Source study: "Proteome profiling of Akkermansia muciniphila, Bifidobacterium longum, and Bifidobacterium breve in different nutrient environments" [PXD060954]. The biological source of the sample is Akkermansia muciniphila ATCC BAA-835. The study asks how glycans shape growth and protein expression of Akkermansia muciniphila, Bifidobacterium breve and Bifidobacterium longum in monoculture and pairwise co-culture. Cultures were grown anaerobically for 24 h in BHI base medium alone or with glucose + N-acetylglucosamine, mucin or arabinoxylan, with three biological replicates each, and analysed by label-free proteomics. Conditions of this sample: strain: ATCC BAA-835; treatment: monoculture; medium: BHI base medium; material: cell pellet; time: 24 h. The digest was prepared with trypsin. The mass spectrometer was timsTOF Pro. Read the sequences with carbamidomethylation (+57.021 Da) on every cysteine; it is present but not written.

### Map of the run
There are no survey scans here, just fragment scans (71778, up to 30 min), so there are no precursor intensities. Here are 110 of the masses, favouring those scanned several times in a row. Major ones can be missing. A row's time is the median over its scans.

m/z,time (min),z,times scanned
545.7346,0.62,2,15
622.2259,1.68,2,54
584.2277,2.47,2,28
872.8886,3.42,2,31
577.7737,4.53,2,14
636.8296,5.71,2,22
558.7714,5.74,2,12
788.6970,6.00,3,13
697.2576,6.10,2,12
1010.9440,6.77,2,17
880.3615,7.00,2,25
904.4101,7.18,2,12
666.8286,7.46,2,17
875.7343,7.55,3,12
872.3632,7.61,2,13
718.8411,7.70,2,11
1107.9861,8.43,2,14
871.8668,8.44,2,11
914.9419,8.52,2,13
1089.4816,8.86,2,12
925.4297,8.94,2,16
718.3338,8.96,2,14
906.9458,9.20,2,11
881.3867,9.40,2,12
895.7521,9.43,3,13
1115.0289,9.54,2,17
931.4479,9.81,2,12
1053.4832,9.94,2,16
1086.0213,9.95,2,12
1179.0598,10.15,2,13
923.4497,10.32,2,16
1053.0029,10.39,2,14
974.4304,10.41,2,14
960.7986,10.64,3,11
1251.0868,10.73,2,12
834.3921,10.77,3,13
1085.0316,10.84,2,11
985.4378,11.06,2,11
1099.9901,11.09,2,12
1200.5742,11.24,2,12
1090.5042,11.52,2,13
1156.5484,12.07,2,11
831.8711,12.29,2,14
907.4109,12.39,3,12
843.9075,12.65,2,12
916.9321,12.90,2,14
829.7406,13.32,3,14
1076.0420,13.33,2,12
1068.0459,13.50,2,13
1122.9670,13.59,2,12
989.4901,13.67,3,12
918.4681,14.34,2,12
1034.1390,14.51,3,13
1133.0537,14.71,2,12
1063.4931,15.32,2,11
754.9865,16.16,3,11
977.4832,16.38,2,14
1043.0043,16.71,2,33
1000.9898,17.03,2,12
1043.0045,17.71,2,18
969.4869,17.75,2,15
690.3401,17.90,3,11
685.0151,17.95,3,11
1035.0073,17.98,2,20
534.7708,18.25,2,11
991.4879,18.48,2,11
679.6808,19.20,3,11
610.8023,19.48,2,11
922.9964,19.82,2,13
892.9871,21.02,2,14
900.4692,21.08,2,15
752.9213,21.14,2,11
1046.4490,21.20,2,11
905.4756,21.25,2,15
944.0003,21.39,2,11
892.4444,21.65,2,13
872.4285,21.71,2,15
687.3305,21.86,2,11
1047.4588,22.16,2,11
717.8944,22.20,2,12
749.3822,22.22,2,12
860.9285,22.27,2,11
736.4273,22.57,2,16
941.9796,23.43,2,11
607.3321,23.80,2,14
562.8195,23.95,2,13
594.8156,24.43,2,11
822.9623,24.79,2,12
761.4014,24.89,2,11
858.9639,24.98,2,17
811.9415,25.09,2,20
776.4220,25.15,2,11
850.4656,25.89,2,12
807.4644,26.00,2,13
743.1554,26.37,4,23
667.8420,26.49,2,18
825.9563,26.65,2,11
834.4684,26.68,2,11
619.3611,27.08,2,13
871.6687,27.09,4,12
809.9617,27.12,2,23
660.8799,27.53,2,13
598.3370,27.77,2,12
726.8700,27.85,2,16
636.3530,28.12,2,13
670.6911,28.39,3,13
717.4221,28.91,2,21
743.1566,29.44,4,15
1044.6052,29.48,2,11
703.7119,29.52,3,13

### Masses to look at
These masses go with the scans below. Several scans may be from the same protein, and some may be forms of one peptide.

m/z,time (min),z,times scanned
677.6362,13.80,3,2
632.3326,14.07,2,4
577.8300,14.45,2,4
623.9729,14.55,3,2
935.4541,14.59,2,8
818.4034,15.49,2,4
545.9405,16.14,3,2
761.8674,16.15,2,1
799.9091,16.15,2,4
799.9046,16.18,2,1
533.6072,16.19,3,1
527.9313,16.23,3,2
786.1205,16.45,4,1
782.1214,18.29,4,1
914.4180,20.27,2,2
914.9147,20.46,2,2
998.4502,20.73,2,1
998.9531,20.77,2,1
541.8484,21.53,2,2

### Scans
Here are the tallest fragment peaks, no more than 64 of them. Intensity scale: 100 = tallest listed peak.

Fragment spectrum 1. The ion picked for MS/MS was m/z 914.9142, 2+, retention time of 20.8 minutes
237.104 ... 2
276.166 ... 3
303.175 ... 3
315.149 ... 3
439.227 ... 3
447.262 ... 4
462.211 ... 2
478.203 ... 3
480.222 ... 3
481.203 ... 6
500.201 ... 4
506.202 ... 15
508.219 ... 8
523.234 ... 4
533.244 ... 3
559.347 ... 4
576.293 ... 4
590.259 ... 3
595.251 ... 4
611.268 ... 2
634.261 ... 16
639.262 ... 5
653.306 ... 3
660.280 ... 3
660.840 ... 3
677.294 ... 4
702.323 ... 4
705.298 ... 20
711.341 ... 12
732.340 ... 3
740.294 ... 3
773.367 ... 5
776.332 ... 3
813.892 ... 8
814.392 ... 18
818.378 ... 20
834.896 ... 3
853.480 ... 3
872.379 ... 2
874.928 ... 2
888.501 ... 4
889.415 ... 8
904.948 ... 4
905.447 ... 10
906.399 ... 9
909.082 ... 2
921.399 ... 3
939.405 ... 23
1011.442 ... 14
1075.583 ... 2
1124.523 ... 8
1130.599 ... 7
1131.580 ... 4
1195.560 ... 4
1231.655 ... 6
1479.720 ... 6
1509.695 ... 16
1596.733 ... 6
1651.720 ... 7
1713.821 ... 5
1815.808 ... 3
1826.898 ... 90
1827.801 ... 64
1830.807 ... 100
Likeliest peptide: GDFWQALANN[Deamidated]GNTYTR
Est. probability: 90%
Also possible: GDFWQALAN[Deamidated]NGNTYTR (prob. 10%)
These differ only in where the modification sits.
From: Vitamin B12-dependent ribonucleotide reductase (Amuc_1970, B2UNR7)
Matched peaks for the first candidate: 276.166 = y2, 439.227 = y3, 462.211 = internal FWQ, 478.203 = a4, 506.202 = b4, 533.244 = internal FWQA, 634.261 = b5, 653.306 = y12-H2O(2+), 705.298 = b6, 711.341 = y6, 818.378 = b7, 872.379 = b8-NH3, 889.415 = b8, 906.399 = parent-NH3(2+), 1011.442 = y9, 1124.523 = y10, 1195.560 = y11, 1509.695 = y13

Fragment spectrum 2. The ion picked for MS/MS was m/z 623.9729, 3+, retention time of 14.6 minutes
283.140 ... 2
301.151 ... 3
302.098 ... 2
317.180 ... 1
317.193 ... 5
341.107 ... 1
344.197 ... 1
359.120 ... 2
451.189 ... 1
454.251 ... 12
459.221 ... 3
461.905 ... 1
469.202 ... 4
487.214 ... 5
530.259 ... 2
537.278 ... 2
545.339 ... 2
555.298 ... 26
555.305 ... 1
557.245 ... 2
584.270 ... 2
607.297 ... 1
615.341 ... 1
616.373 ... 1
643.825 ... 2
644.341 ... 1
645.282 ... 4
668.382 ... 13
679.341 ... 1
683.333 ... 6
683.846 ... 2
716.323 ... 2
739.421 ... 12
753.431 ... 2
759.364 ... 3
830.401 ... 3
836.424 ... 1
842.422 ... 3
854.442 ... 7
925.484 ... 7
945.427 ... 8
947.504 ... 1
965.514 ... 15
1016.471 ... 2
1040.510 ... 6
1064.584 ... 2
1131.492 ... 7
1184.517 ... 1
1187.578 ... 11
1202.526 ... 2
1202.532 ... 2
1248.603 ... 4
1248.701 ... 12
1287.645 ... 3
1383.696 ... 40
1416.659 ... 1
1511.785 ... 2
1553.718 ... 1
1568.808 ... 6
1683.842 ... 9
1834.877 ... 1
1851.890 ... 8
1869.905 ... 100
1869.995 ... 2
Likeliest peptide: GEDGKPVFDADALTHAAR
Est. probability: 99%
From: Vitamin B12-dependent ribonucleotide reductase (Amuc_1970, B2UNR7)
Matched peaks: 301.151 = internal DGK, 302.098 = b3, 317.193 = y3, 341.107 = b4-H2O, 344.197 = internal PVF, 359.120 = b4, 454.251 = y4, 459.221 = a5, 469.202 = b5-H2O, 487.214 = b5, 530.259 = internal PVFDA, 555.298 = y5, 557.245 = b11-H2O(2+), 584.270 = b6, 643.825 = y12(2+), 645.282 = internal PVFDAD, 668.382 = y6, 683.333 = b7, 683.846 = y13-NH3(2+), 739.421 = y7, 830.401 = b8, 842.422 = y16(2+), 854.442 = y8, 925.484 = y9, 945.427 = b9, 1016.471 = b10, 1040.510 = y10, 1131.492 = b11, 1184.517 = b12-H2O, 1187.578 = y11, 1202.532 = b12, 1383.696 = y13, 1416.659 = b14, 1511.785 = y14, 1553.718 = b15, 1568.808 = y15, 1683.842 = y16, 1869.905 = parent

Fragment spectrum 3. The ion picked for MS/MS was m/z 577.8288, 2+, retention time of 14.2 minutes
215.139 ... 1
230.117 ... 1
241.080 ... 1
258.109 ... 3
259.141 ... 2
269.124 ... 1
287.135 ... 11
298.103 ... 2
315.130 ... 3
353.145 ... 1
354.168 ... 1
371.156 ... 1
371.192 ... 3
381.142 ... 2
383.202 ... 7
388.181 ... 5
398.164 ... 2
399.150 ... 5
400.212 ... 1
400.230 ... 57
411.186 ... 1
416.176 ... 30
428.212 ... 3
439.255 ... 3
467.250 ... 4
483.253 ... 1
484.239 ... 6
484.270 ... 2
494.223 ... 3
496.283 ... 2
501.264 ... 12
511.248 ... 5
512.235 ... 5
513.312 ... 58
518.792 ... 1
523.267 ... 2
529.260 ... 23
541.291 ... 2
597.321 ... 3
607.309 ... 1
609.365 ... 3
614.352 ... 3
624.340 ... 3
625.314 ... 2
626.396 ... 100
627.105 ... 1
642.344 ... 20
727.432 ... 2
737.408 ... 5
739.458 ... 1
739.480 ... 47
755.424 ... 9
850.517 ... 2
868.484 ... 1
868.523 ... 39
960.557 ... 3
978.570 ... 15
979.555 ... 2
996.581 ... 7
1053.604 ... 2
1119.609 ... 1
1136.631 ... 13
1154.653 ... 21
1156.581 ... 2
Likeliest peptide: TGQEIILPQR
Est. probability: 99%
From: Vitamin B12-dependent ribonucleotide reductase (Amuc_1970, B2UNR7)
Matched peaks: 258.109 = internal QE, 259.141 = a3, 269.124 = b3-H2O, 287.135 = b3, 315.130 = internal GQE, 371.192 = internal QEI, 383.202 = y3-NH3, 388.181 = a4, 398.164 = b4-H2O, 399.150 = b4-NH3, 400.230 = y3, 416.176 = b4, 428.212 = internal GQEI, 496.283 = y4-NH3, 501.264 = a5, 511.248 = b5-H2O, 512.235 = b5-NH3, 513.312 = y4, 518.792 = y9-NH3(2+), 529.260 = b5, 609.365 = y5-NH3, 614.352 = a6, 625.314 = b6-NH3, 626.396 = y5, 642.344 = b6, 727.432 = a7, 739.480 = y6, 755.424 = b7, 850.517 = y7-H2O, 868.523 = y7, 978.570 = y8-H2O, 979.555 = y8-NH3, 996.581 = y8, 1053.604 = y9, 1154.653 = parent

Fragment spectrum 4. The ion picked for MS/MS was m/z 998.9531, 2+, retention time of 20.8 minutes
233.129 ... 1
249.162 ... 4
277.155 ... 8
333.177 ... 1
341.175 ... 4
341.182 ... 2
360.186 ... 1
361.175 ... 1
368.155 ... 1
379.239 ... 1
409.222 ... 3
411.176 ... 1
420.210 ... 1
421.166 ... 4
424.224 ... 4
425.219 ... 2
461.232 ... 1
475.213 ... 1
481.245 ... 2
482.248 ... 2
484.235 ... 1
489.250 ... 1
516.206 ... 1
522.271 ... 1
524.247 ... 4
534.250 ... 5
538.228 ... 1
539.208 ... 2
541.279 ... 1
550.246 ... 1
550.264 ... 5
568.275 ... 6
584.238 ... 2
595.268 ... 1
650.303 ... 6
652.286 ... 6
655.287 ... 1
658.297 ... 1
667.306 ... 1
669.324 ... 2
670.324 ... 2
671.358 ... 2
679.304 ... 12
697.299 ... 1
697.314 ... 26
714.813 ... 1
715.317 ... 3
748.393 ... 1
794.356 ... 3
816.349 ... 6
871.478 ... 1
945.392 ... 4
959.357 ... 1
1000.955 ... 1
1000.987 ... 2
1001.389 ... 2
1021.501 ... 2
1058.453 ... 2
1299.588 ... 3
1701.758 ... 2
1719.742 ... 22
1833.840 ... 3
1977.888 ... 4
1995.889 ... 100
Likeliest peptide: YLFGSEPGSLEYEDSFR selected as M+1
Est. probability: 99%
From: Vitamin B12-dependent ribonucleotide reductase (Amuc_1970, B2UNR7)
Matched peaks: 249.162 = a2, 277.155 = b2, 409.222 = y3, 424.224 = b3, 481.245 = b4, 524.247 = y4, 550.264 = b5-H2O, 568.275 = b5, 650.303 = y11(2+), 669.324 = a6, 670.324 = a6 iso1, 679.304 = b6-H2O, 697.314 = b6, 714.813 = y12(2+), 715.317 = y12(2+) iso1, 794.356 = b7, 816.349 = y6, 945.392 = y7, 1299.588 = y11, 1701.758 = y15-H2O, 1719.742 = y15, 1995.889 = parent

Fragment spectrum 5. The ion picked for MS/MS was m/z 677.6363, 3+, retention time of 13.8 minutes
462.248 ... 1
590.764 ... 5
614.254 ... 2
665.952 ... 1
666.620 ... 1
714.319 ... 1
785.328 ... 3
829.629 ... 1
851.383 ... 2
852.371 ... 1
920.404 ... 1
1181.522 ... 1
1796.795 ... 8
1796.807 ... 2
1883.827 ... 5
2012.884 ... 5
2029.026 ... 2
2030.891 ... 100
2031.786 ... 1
Likeliest peptide: FSHNEVHPYDEVDWTR
Est. probability: 90%
From: Vitamin B12-dependent ribonucleotide reductase (Amuc_1970, B2UNR7)
Matched peaks: 462.248 = y3, 590.764 = y9(2+), 714.319 = b6, 785.328 = b13(2+), 851.383 = b7, 920.404 = y7, 1796.795 = y14, 1883.827 = y15, 2030.891 = parent

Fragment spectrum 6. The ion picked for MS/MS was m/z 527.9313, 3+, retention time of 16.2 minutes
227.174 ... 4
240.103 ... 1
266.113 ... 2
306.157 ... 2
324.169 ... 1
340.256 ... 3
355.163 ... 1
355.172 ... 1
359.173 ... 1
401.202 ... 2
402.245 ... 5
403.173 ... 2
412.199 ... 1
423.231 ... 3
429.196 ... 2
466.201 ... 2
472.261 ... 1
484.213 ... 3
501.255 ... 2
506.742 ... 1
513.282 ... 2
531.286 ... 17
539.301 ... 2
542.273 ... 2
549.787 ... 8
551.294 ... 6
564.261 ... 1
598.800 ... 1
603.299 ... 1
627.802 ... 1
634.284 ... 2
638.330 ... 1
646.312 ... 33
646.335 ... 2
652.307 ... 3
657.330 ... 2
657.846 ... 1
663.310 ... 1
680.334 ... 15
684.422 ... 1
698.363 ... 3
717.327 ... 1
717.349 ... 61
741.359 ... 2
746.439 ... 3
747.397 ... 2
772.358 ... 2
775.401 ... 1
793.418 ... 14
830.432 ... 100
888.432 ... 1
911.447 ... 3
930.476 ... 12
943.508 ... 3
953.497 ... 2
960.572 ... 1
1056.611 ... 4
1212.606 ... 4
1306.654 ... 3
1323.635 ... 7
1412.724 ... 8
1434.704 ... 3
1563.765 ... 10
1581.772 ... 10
Likeliest peptide: none found

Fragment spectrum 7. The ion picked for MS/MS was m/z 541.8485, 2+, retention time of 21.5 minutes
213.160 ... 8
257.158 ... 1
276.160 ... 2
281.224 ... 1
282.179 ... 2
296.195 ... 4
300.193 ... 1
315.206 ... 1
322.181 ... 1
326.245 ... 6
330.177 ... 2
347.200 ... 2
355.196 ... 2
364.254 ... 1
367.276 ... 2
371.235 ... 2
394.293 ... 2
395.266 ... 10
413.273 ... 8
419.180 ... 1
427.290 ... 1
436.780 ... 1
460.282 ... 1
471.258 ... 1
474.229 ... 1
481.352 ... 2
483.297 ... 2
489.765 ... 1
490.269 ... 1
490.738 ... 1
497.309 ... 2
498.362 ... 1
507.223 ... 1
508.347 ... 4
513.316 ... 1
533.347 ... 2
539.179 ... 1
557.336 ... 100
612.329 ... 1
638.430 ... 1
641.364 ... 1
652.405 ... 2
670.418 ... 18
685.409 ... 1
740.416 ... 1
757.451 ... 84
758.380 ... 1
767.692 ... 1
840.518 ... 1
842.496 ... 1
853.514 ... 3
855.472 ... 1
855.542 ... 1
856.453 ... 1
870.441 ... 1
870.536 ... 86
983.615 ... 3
Likeliest peptide: VILSLPLATR
Est. probability: 99%
From: Vitamin B12-dependent ribonucleotide reductase (Amuc_1970, B2UNR7)
Matched peaks: 213.160 = b2, 276.160 = y2, 282.179 = internal PLA, 326.245 = b3, 330.177 = y3-NH3, 347.200 = y3, 395.266 = b4-H2O, 413.273 = b4, 427.290 = internal ILSL, 460.282 = y4, 508.347 = b5-H2O, 557.336 = y5, 652.405 = y6-H2O, 670.418 = y6, 740.416 = y7-NH3, 757.451 = y7, 853.514 = y8-NH3, 870.536 = y8, 983.615 = y9

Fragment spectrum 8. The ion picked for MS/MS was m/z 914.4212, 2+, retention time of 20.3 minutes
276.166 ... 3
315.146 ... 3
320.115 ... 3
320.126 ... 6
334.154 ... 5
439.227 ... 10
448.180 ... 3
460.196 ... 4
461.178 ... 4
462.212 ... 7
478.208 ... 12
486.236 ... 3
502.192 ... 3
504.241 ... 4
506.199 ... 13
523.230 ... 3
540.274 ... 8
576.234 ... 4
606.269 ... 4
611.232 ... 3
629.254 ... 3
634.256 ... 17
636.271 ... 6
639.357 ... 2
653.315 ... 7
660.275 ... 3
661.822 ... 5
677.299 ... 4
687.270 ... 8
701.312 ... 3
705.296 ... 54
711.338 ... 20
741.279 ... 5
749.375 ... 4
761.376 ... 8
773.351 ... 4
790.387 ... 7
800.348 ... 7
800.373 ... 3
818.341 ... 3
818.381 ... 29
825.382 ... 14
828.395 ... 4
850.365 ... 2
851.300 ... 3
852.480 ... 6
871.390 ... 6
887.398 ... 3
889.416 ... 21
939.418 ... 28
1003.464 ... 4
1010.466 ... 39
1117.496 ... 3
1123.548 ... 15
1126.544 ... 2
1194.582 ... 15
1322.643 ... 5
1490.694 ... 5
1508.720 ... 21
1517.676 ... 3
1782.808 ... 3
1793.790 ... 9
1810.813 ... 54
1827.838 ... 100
Relative to scan 1, this peptide measures about 0.99 Da lighter. Recurring here: that scan's b4, b5, b6, b7, b8, y2, y3 and y6. Moved by the same mass: scan 1's y9 to 1010.466, y10 to 1123.548, y11 to 1194.582, y13 to 1508.720.
Likeliest peptide: GDFWQALANNGNTYTR
Est. probability: 99%
From: Vitamin B12-dependent ribonucleotide reductase (Amuc_1970, B2UNR7)
Matched peaks: 276.166 = y2, 315.146 = internal WQ, 320.126 = b3, 334.154 = internal FW, 439.227 = y3, 462.212 = internal FWQ, 478.208 = a4, 506.199 = b4, 540.274 = y4, 606.269 = a5, 634.256 = b5, 653.315 = y12-NH3(2+), 661.822 = y12(2+), 677.299 = a6, 705.296 = b6, 711.338 = y6, 790.387 = a7, 800.373 = b7-H2O, 818.381 = b7, 825.382 = y7, 828.395 = y14(2+), 889.416 = b8, 939.418 = y8, 1003.464 = b9, 1010.466 = y9, 1117.496 = b10, 1123.548 = y10, 1194.582 = y11, 1322.643 = y12, 1490.694 = y13-H2O, 1508.720 = y13, 1827.838 = parent

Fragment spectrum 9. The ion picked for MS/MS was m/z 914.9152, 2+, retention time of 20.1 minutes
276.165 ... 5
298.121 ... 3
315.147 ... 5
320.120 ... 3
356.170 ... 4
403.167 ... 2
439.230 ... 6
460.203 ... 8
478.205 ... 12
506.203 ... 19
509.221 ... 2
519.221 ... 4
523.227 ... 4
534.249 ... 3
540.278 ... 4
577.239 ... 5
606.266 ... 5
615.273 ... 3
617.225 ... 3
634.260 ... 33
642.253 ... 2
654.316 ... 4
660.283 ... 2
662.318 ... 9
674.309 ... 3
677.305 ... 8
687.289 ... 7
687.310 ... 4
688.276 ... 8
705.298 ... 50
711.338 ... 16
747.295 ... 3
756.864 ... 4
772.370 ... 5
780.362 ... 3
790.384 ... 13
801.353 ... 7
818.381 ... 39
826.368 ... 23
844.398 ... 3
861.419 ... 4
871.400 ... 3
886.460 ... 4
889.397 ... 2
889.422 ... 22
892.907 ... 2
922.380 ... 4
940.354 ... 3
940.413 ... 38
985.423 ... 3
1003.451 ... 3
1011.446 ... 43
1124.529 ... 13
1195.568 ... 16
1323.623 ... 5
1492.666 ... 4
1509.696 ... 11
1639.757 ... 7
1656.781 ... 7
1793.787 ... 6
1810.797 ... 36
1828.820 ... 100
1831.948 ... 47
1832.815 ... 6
The same precursor as scan 1. Shared peaks include scan 1's b8, y2, y3, y6, y9, y10, y11 and y13.
Likeliest peptide: GDFWQALANN[Deamidated]GNTYTR
Est. probability: 99%
From: Vitamin B12-dependent ribonucleotide reductase (Amuc_1970, B2UNR7)
Matched peaks: 276.165 = y2, 315.147 = internal WQ, 320.120 = b3, 439.230 = y3, 478.205 = a4, 506.203 = b4, 540.278 = y4, 577.239 = internal DFWQ, 606.266 = a5, 617.225 = b5-NH3, 634.260 = b5, 654.316 = y5, 662.318 = y12(2+), 677.305 = a6, 687.289 = b6-H2O, 688.276 = b6-NH3, 705.298 = b6, 711.338 = y6, 790.384 = a7, 801.353 = b7-NH3, 818.381 = b7, 826.368 = y7, 861.419 = a8, 871.400 = b8-H2O, 889.422 = b8, 940.413 = y8, 1003.451 = b9, 1011.446 = y9, 1124.529 = y10, 1195.568 = y11, 1323.623 = y12, 1492.666 = y13-NH3, 1509.696 = y13, 1639.757 = y14-NH3, 1656.781 = y14, 1828.820 = parent

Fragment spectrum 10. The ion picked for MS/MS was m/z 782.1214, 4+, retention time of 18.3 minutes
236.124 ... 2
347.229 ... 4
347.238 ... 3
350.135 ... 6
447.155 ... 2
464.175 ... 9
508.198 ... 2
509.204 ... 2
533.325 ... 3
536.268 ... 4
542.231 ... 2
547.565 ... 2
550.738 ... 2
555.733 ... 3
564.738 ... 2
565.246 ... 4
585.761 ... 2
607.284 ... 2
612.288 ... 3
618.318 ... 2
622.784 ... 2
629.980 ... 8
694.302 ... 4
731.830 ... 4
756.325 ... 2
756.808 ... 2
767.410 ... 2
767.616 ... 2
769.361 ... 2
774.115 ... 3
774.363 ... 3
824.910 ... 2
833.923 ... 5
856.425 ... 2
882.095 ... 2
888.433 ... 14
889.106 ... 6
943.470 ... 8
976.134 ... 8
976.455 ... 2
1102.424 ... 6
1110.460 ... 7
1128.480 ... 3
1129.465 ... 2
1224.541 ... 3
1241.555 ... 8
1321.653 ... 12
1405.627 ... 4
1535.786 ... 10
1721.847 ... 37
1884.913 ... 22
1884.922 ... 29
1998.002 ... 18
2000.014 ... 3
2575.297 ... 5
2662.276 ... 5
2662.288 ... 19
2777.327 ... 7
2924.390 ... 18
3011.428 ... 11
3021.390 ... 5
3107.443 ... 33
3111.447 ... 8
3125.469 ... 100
Likeliest peptide: NSFDPHMDALLYGETLSHQNANHSVSLK
Est. probability: 90%
From: Vitamin B12-dependent ribonucleotide reductase (Amuc_1970, B2UNR7)
Matched peaks: 347.229 = y3, 350.135 = internal SFD, 447.155 = b4-NH3, 464.175 = b4, 508.198 = b9(2+), 533.325 = y5, 555.733 = b10-H2O(2+), 564.738 = b10(2+), 694.302 = b12-NH3(2+), 767.410 = y7-NH3, 1110.460 = b10-H2O, 1128.480 = b10, 1224.541 = b11-NH3, 1241.555 = b11, 1321.653 = y12, 1535.786 = y14, 1721.847 = y16, 1884.922 = y17, 1998.002 = y18, 2662.288 = y24, 2777.327 = y25, 2924.390 = y26, 3011.428 = y27, 3125.469 = parent

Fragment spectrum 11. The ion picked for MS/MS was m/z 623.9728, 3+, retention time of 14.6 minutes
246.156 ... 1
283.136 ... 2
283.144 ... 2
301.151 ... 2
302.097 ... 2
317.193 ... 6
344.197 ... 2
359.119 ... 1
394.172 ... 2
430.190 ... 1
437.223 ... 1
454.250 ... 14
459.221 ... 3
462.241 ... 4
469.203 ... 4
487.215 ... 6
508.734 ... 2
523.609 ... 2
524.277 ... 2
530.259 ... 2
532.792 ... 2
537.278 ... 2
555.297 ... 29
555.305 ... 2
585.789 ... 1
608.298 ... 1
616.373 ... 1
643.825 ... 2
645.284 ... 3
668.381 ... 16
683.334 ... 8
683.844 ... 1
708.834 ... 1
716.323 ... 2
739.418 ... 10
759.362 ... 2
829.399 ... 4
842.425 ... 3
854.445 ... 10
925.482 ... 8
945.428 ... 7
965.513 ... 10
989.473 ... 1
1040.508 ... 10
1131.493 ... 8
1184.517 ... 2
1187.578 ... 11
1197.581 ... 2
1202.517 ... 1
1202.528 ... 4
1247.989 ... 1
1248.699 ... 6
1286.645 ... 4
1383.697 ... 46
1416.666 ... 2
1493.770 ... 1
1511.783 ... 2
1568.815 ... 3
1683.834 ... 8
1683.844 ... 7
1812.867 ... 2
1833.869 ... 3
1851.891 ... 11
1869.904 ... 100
The same precursor as scan 2 and at about the same time. Recurring here: that scan's y10, y11, y12(2+), y13, y14, y15, y16 and y16(2+).
Likeliest peptide: GEDGKPVFDADALTHAAR
Est. probability: 99%
From: Vitamin B12-dependent ribonucleotide reductase (Amuc_1970, B2UNR7)
Matched peaks: 246.156 = y2, 301.151 = internal DGK, 302.097 = b3, 317.193 = y3, 344.197 = internal PVF, 359.119 = b4, 430.190 = internal EDGK, 437.223 = y4-NH3, 454.250 = y4, 459.221 = a5, 469.203 = b5-H2O, 487.215 = b5, 508.734 = b10(2+), 523.609 = y15(3+), 530.259 = internal PVFDA, 555.297 = y5, 643.825 = y12(2+), 645.284 = internal PVFDAD, 668.381 = y6, 683.334 = b7, 683.844 = y13-NH3(2+), 708.834 = b14(2+), 739.418 = y7, 842.425 = y16(2+), 854.445 = y8, 925.482 = y9, 945.428 = b9, 1040.508 = y10, 1131.493 = b11, 1184.517 = b12-H2O, 1187.578 = y11, 1202.528 = b12, 1286.645 = y12, 1383.697 = y13, 1416.666 = b14, 1493.770 = y14-H2O, 1511.783 = y14, 1568.815 = y15, 1683.844 = y16, 1812.867 = y17, 1869.904 = parent

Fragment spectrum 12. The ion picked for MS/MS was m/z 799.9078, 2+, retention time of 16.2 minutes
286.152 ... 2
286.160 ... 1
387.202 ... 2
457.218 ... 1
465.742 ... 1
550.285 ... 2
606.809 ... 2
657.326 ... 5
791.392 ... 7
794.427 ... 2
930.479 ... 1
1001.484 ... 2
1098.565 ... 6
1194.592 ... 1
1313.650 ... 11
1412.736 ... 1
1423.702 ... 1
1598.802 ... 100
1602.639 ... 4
Likeliest peptide: WVTNPAHIEQTFR
Est. probability: 90%
From: Vitamin B12-dependent ribonucleotide reductase (Amuc_1970, B2UNR7)
Matched peaks: 286.152 = b2, 387.202 = b3, 465.742 = y7(2+), 606.809 = y10(2+), 657.326 = y11(2+), 791.392 = parent-NH3(2+), 930.479 = y7, 1098.565 = y9, 1194.592 = y10-H2O, 1313.650 = y11, 1412.736 = y12, 1598.802 = parent

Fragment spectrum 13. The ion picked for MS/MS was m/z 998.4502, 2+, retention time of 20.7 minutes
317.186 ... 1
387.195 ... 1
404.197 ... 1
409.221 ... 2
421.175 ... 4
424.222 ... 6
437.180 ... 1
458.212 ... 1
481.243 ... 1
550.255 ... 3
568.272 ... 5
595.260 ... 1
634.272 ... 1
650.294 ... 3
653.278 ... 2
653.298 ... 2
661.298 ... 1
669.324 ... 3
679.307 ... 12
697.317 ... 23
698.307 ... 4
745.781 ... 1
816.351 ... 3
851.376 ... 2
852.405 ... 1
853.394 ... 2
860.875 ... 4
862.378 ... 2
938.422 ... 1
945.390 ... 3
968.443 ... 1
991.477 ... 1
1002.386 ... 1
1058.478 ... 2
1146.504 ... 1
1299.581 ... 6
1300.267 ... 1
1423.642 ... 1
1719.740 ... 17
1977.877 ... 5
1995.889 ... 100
Likeliest peptide: YLFGSEPGSLEYEDSFR
Est. probability: 99%
From: Vitamin B12-dependent ribonucleotide reductase (Amuc_1970, B2UNR7)
Matched peaks: 409.221 = y3, 424.222 = b3, 481.243 = b4, 568.272 = b5, 650.294 = y11(2+), 669.324 = a6, 679.307 = b6-H2O, 697.317 = b6, 816.351 = y6, 851.376 = y15-H2O(2+), 938.422 = b9, 945.390 = y7, 1058.478 = y8, 1299.581 = y11, 1719.740 = y15, 1995.889 = parent

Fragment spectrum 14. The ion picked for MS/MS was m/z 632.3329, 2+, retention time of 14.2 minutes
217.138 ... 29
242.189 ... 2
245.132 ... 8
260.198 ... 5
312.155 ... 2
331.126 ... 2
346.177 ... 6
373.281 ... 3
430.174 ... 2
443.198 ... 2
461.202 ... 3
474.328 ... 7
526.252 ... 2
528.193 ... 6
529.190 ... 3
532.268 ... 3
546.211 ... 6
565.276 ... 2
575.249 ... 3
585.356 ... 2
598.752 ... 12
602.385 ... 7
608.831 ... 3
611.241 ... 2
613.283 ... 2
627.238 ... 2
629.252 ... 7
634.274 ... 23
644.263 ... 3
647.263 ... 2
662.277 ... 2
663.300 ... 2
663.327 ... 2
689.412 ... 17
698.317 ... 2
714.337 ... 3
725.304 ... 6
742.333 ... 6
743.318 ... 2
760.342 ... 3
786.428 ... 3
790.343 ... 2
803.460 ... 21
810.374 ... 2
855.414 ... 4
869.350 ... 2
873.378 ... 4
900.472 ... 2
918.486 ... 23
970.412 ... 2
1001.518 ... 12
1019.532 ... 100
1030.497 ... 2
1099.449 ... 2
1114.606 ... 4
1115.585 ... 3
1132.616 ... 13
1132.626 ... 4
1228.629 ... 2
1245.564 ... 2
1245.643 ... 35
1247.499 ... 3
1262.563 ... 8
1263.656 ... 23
Likeliest peptide: MITDNSQTILK
Est. probability: 99%
From: Vitamin B12-dependent ribonucleotide reductase (Amuc_1970, B2UNR7)
Matched peaks: 217.138 = a2, 245.132 = b2, 260.198 = y2, 331.126 = internal TDN, 346.177 = b3, 373.281 = y3, 443.198 = b4-H2O, 461.202 = b4, 474.328 = y4, 575.249 = b5, 585.356 = y5-NH3, 602.385 = y5, 644.263 = b6-H2O, 662.277 = b6, 689.412 = y6, 786.428 = y7-NH3, 790.343 = b7, 803.460 = y7, 873.378 = b8-H2O, 900.472 = y8-H2O, 918.486 = y8, 1001.518 = y9-H2O, 1019.532 = y9, 1114.606 = y10-H2O, 1115.585 = y10-NH3, 1132.626 = y10, 1263.656 = parent

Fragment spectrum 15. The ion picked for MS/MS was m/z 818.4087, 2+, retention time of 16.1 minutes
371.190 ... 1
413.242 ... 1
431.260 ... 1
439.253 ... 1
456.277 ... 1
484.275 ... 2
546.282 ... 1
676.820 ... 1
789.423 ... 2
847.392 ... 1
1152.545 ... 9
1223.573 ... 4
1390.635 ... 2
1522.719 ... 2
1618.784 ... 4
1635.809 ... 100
Likeliest peptide: LGLEAPAHWDDNAVK
Est. probability: 99%
From: Vitamin B12-dependent ribonucleotide reductase (Amuc_1970, B2UNR7)
Matched peaks: 371.190 = internal GLEA, 413.242 = b4, 431.260 = y4, 456.277 = a5, 484.275 = b5, 546.282 = y5, 676.820 = y12(2+), 789.423 = b8, 847.392 = y7, 1152.545 = y10, 1223.573 = y11, 1390.635 = b13, 1522.719 = y14, 1635.809 = parent

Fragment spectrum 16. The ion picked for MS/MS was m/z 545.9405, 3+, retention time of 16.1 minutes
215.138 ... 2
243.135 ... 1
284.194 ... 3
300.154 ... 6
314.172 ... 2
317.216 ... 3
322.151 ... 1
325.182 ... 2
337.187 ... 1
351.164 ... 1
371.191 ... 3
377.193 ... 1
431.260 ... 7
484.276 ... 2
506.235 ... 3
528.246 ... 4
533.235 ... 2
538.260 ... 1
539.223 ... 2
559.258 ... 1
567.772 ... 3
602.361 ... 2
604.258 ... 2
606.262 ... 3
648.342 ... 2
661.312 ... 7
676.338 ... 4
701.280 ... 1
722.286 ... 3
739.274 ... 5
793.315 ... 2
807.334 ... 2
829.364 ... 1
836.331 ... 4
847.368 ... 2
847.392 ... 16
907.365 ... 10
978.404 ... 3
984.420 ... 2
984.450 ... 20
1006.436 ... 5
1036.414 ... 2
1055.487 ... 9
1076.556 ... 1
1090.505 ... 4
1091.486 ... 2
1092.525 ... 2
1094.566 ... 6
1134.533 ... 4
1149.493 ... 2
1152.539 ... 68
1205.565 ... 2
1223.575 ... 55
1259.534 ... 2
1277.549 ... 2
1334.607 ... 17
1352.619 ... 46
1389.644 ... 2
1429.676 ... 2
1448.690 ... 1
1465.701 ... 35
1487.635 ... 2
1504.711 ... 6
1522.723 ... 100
The same neutral mass as scan 15, in a different charge state and at about the same time. Shared peaks include scan 15's b5, y4, y7, y10, y11 and y14.
Likeliest peptide: LGLEAPAHWDDNAVK
Est. probability: 99%
From: Vitamin B12-dependent ribonucleotide reductase (Amuc_1970, B2UNR7)
Matched peaks: 215.138 = internal LE-CO, 243.135 = internal LE, 284.194 = b3, 300.154 = internal GLE, 314.172 = internal LEA, 317.216 = y3, 322.151 = y6-H2O(2+), 371.191 = internal GLEA, 377.193 = internal APAH, 431.260 = y4, 484.276 = b5, 528.246 = y9(2+), 567.772 = y10-H2O(2+), 661.312 = y6, 722.286 = internal PAHWDD, 847.392 = y7, 984.450 = y8, 1055.487 = y9, 1134.533 = y10-H2O, 1152.539 = y10, 1205.565 = b11, 1223.575 = y11, 1334.607 = y12-H2O, 1352.619 = y12, 1465.701 = y13, 1504.711 = y14-H2O, 1522.723 = y14

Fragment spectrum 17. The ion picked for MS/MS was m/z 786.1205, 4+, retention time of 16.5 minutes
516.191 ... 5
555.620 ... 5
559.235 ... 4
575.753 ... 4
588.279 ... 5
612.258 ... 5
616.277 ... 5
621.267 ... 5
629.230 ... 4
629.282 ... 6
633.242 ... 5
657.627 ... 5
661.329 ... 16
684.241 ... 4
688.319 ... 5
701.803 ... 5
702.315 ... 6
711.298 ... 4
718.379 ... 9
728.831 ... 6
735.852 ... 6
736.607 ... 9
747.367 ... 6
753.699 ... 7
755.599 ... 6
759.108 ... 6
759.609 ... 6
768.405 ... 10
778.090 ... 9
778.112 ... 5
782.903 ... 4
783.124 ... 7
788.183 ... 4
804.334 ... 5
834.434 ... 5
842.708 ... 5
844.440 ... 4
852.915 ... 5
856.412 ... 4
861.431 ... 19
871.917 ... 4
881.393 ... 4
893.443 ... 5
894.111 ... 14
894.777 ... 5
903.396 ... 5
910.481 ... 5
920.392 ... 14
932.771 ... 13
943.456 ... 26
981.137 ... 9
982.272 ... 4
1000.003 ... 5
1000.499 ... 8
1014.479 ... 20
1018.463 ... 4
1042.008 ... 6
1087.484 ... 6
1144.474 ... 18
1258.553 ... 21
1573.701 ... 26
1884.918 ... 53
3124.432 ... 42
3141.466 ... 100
Relative to scan 10, this peptide measures about 16.00 Da heavier. Shared peaks include scan 10's y17. Moved by the same mass, divided by the ion's charge: scan 10's b9(2+) to 516.191, b10 to 1144.474.
Likeliest peptide: NSFDPHM[Oxidation]DALLYGETLSHQNANHSVSLK
Est. probability: 90%
From: Vitamin B12-dependent ribonucleotide reductase (Amuc_1970, B2UNR7)
Matched peaks: 516.191 = b9(2+), 555.620 = y15(3+), 629.282 = b11(2+), 661.329 = y12(2+), 701.803 = b12-H2O(2+), 735.852 = y26(4+), 768.405 = y14(2+), 852.915 = y16-NH3(2+), 861.431 = y16(2+), 893.443 = y24(3+), 1144.474 = b10, 1884.918 = y17, 3141.466 = parent

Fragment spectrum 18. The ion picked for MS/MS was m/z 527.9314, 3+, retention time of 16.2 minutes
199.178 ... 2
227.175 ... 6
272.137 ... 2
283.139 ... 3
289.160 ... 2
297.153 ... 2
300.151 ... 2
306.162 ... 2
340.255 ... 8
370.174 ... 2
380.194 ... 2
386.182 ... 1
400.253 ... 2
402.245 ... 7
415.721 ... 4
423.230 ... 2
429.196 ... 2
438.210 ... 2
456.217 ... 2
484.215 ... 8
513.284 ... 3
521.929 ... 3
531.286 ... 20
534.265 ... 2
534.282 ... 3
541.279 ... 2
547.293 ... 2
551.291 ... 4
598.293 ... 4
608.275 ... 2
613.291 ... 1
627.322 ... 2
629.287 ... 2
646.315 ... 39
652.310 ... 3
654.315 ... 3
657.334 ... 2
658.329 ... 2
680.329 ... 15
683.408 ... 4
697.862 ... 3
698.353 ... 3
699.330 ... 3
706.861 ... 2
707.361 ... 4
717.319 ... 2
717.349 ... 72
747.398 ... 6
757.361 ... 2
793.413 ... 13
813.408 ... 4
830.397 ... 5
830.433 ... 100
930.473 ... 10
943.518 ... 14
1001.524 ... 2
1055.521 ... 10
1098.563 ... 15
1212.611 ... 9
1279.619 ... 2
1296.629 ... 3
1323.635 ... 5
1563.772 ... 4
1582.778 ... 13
Likeliest peptide: unidentified

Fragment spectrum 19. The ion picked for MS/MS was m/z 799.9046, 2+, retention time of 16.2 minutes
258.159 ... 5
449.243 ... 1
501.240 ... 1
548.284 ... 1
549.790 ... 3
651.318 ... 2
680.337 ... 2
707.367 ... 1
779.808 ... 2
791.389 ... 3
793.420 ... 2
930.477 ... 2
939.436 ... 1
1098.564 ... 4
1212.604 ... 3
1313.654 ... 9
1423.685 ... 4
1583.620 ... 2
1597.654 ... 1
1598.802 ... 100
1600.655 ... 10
The same precursor as scan 12 and at about the same time. The peaks in common include that scan's y7, y9 and y11.
Likeliest peptide: WVTNPAHIEQTFR
Est. probability: 99%
From: Vitamin B12-dependent ribonucleotide reductase (Amuc_1970, B2UNR7)
Matched peaks: 258.159 = a2, 501.240 = b4, 548.284 = internal PAHIE, 549.790 = y9(2+), 651.318 = b6-H2O, 680.337 = y5, 791.389 = parent-NH3(2+), 793.420 = y6, 930.477 = y7, 1098.564 = y9, 1212.604 = y10, 1313.654 = y11, 1598.802 = parent

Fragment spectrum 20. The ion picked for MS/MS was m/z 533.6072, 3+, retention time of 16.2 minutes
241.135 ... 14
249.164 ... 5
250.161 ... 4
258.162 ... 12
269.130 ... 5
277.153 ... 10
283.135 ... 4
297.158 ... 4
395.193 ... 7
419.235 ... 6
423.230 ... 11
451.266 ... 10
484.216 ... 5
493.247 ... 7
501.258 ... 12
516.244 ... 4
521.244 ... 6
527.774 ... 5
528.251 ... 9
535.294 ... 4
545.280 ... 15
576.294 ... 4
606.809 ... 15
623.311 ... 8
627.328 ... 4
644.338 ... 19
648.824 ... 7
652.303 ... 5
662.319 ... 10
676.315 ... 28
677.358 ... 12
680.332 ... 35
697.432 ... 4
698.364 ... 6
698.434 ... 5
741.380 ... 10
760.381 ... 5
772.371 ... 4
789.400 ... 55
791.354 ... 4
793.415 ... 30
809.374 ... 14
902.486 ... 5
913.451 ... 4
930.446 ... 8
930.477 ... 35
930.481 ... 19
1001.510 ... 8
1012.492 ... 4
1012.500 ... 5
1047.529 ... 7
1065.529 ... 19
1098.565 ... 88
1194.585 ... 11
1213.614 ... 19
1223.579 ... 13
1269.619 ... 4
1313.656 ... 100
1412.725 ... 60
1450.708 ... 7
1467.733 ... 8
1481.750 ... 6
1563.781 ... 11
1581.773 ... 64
The same neutral mass as scan 12, in a different charge state and at about the same time. Shared peaks include that scan's y7, y9, y10(2+), y11 and y12.
Likeliest peptide: WVTNPAHIEQTFR
Est. probability: 99%
From: Vitamin B12-dependent ribonucleotide reductase (Amuc_1970, B2UNR7)
Matched peaks: 258.162 = a2, 419.235 = internal PAHI, 423.230 = y3, 484.216 = b4-NH3, 501.258 = y8(2+), 516.244 = b9-NH3(2+), 606.809 = y10(2+), 648.824 = y11-NH3(2+), 652.303 = b6-NH3, 662.319 = y5-H2O, 680.332 = y5, 793.415 = y6, 913.451 = y7-NH3, 930.481 = y7, 1001.510 = y8, 1098.565 = y9, 1194.585 = y10-H2O, 1313.656 = y11, 1412.725 = y12

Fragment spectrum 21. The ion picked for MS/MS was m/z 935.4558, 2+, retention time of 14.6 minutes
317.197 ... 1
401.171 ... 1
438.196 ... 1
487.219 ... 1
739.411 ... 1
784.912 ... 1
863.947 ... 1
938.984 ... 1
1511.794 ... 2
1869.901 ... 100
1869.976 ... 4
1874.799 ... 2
Same neutral mass as scan 2, in a different charge state and at about the same time. Shared peaks include that scan's b5, y3, y7 and y14.
Likeliest peptide: GEDGKPVFDADALTHAAR
Est. probability: 90%
From: Vitamin B12-dependent ribonucleotide reductase (Amuc_1970, B2UNR7)
Matched peaks: 317.197 = y3, 487.219 = b5, 739.411 = y7, 784.912 = y15(2+), 1511.794 = y14, 1869.901 = parent

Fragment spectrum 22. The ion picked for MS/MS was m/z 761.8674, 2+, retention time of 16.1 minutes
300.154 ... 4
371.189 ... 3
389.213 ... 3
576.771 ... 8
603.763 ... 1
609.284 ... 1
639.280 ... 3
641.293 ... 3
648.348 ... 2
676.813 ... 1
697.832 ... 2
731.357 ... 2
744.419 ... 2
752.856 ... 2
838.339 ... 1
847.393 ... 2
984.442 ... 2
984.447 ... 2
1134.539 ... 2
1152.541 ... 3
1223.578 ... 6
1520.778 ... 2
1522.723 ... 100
Compared with scan 16, the neutral mass is about 113.08 Da lighter. Recurring here: scan 16's y7, y8, y10 and y11. Shifted by that mass: scan 16's b5 to 371.189 (b4 here).
Likeliest peptide: GLEAPAHWDDNAVK
Est. probability: 99%
From: Vitamin B12-dependent ribonucleotide reductase (Amuc_1970, B2UNR7)
Matched peaks: 300.154 = b3, 371.189 = b4, 576.771 = y10(2+), 603.763 = b11(2+), 639.280 = b12(2+), 676.813 = y12(2+), 752.856 = parent-H2O(2+), 847.393 = y7, 984.447 = y8, 1134.539 = y10-H2O, 1152.541 = y10, 1223.578 = y11, 1522.723 = parent

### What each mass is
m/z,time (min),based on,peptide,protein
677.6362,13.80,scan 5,FSHNEVHPYDEVDWTR,Vitamin B12-dependent ribonucleotide reductase (B2UNR7)
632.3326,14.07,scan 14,MITDNSQTILK,Vitamin B12-dependent ribonucleotide reductase (B2UNR7)
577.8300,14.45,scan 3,TGQEIILPQR,Vitamin B12-dependent ribonucleotide reductase (B2UNR7)
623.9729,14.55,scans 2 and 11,GEDGKPVFDADALTHAAR,Vitamin B12-dependent ribonucleotide reductase (B2UNR7)
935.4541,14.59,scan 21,GEDGKPVFDADALTHAAR,Vitamin B12-dependent ribonucleotide reductase (B2UNR7)
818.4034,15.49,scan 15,LGLEAPAHWDDNAVK,Vitamin B12-dependent ribonucleotide reductase (B2UNR7)
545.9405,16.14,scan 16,LGLEAPAHWDDNAVK,Vitamin B12-dependent ribonucleotide reductase (B2UNR7)
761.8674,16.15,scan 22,GLEAPAHWDDNAVK,Vitamin B12-dependent ribonucleotide reductase (B2UNR7)
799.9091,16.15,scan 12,WVTNPAHIEQTFR,Vitamin B12-dependent ribonucleotide reductase (B2UNR7)
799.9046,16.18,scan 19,WVTNPAHIEQTFR,Vitamin B12-dependent ribonucleotide reductase (B2UNR7)
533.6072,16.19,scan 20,WVTNPAHIEQTFR,Vitamin B12-dependent ribonucleotide reductase (B2UNR7)
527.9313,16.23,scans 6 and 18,no label,-
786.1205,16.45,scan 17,NSFDPHM[Oxidation]DALLYGETLSHQNANHSVSLK,Vitamin B12-dependent ribonucleotide reductase (B2UNR7)
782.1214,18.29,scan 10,NSFDPHMDALLYGETLSHQNANHSVSLK,Vitamin B12-dependent ribonucleotide reductase (B2UNR7)
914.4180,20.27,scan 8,GDFWQALANNGNTYTR,Vitamin B12-dependent ribonucleotide reductase (B2UNR7)
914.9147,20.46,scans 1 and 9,GDFWQALANN[Deamidated]GNTYTR,Vitamin B12-dependent ribonucleotide reductase (B2UNR7)
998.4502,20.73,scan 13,YLFGSEPGSLEYEDSFR,Vitamin B12-dependent ribonucleotide reductase (B2UNR7)
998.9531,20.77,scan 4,YLFGSEPGSLEYEDSFR selected as M+1,Vitamin B12-dependent ribonucleotide reductase (B2UNR7)
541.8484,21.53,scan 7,VILSLPLATR,Vitamin B12-dependent ribonucleotide reductase (B2UNR7)

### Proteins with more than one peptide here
- Scans 1, 2, 3, 4, 5, 7, 8, 9, 10, 11, 12, 13, 14, 15, 16, 17, 19, 20, 21 and 22: 11 peptides of Vitamin B12-dependent ribonucleotide reductase (Amuc_1970, B2UNR7). These scans cover residues 1-11, 14-23, 36-51, 69-83, 89-105, 344-410 and 479-496 of its 1180 residues.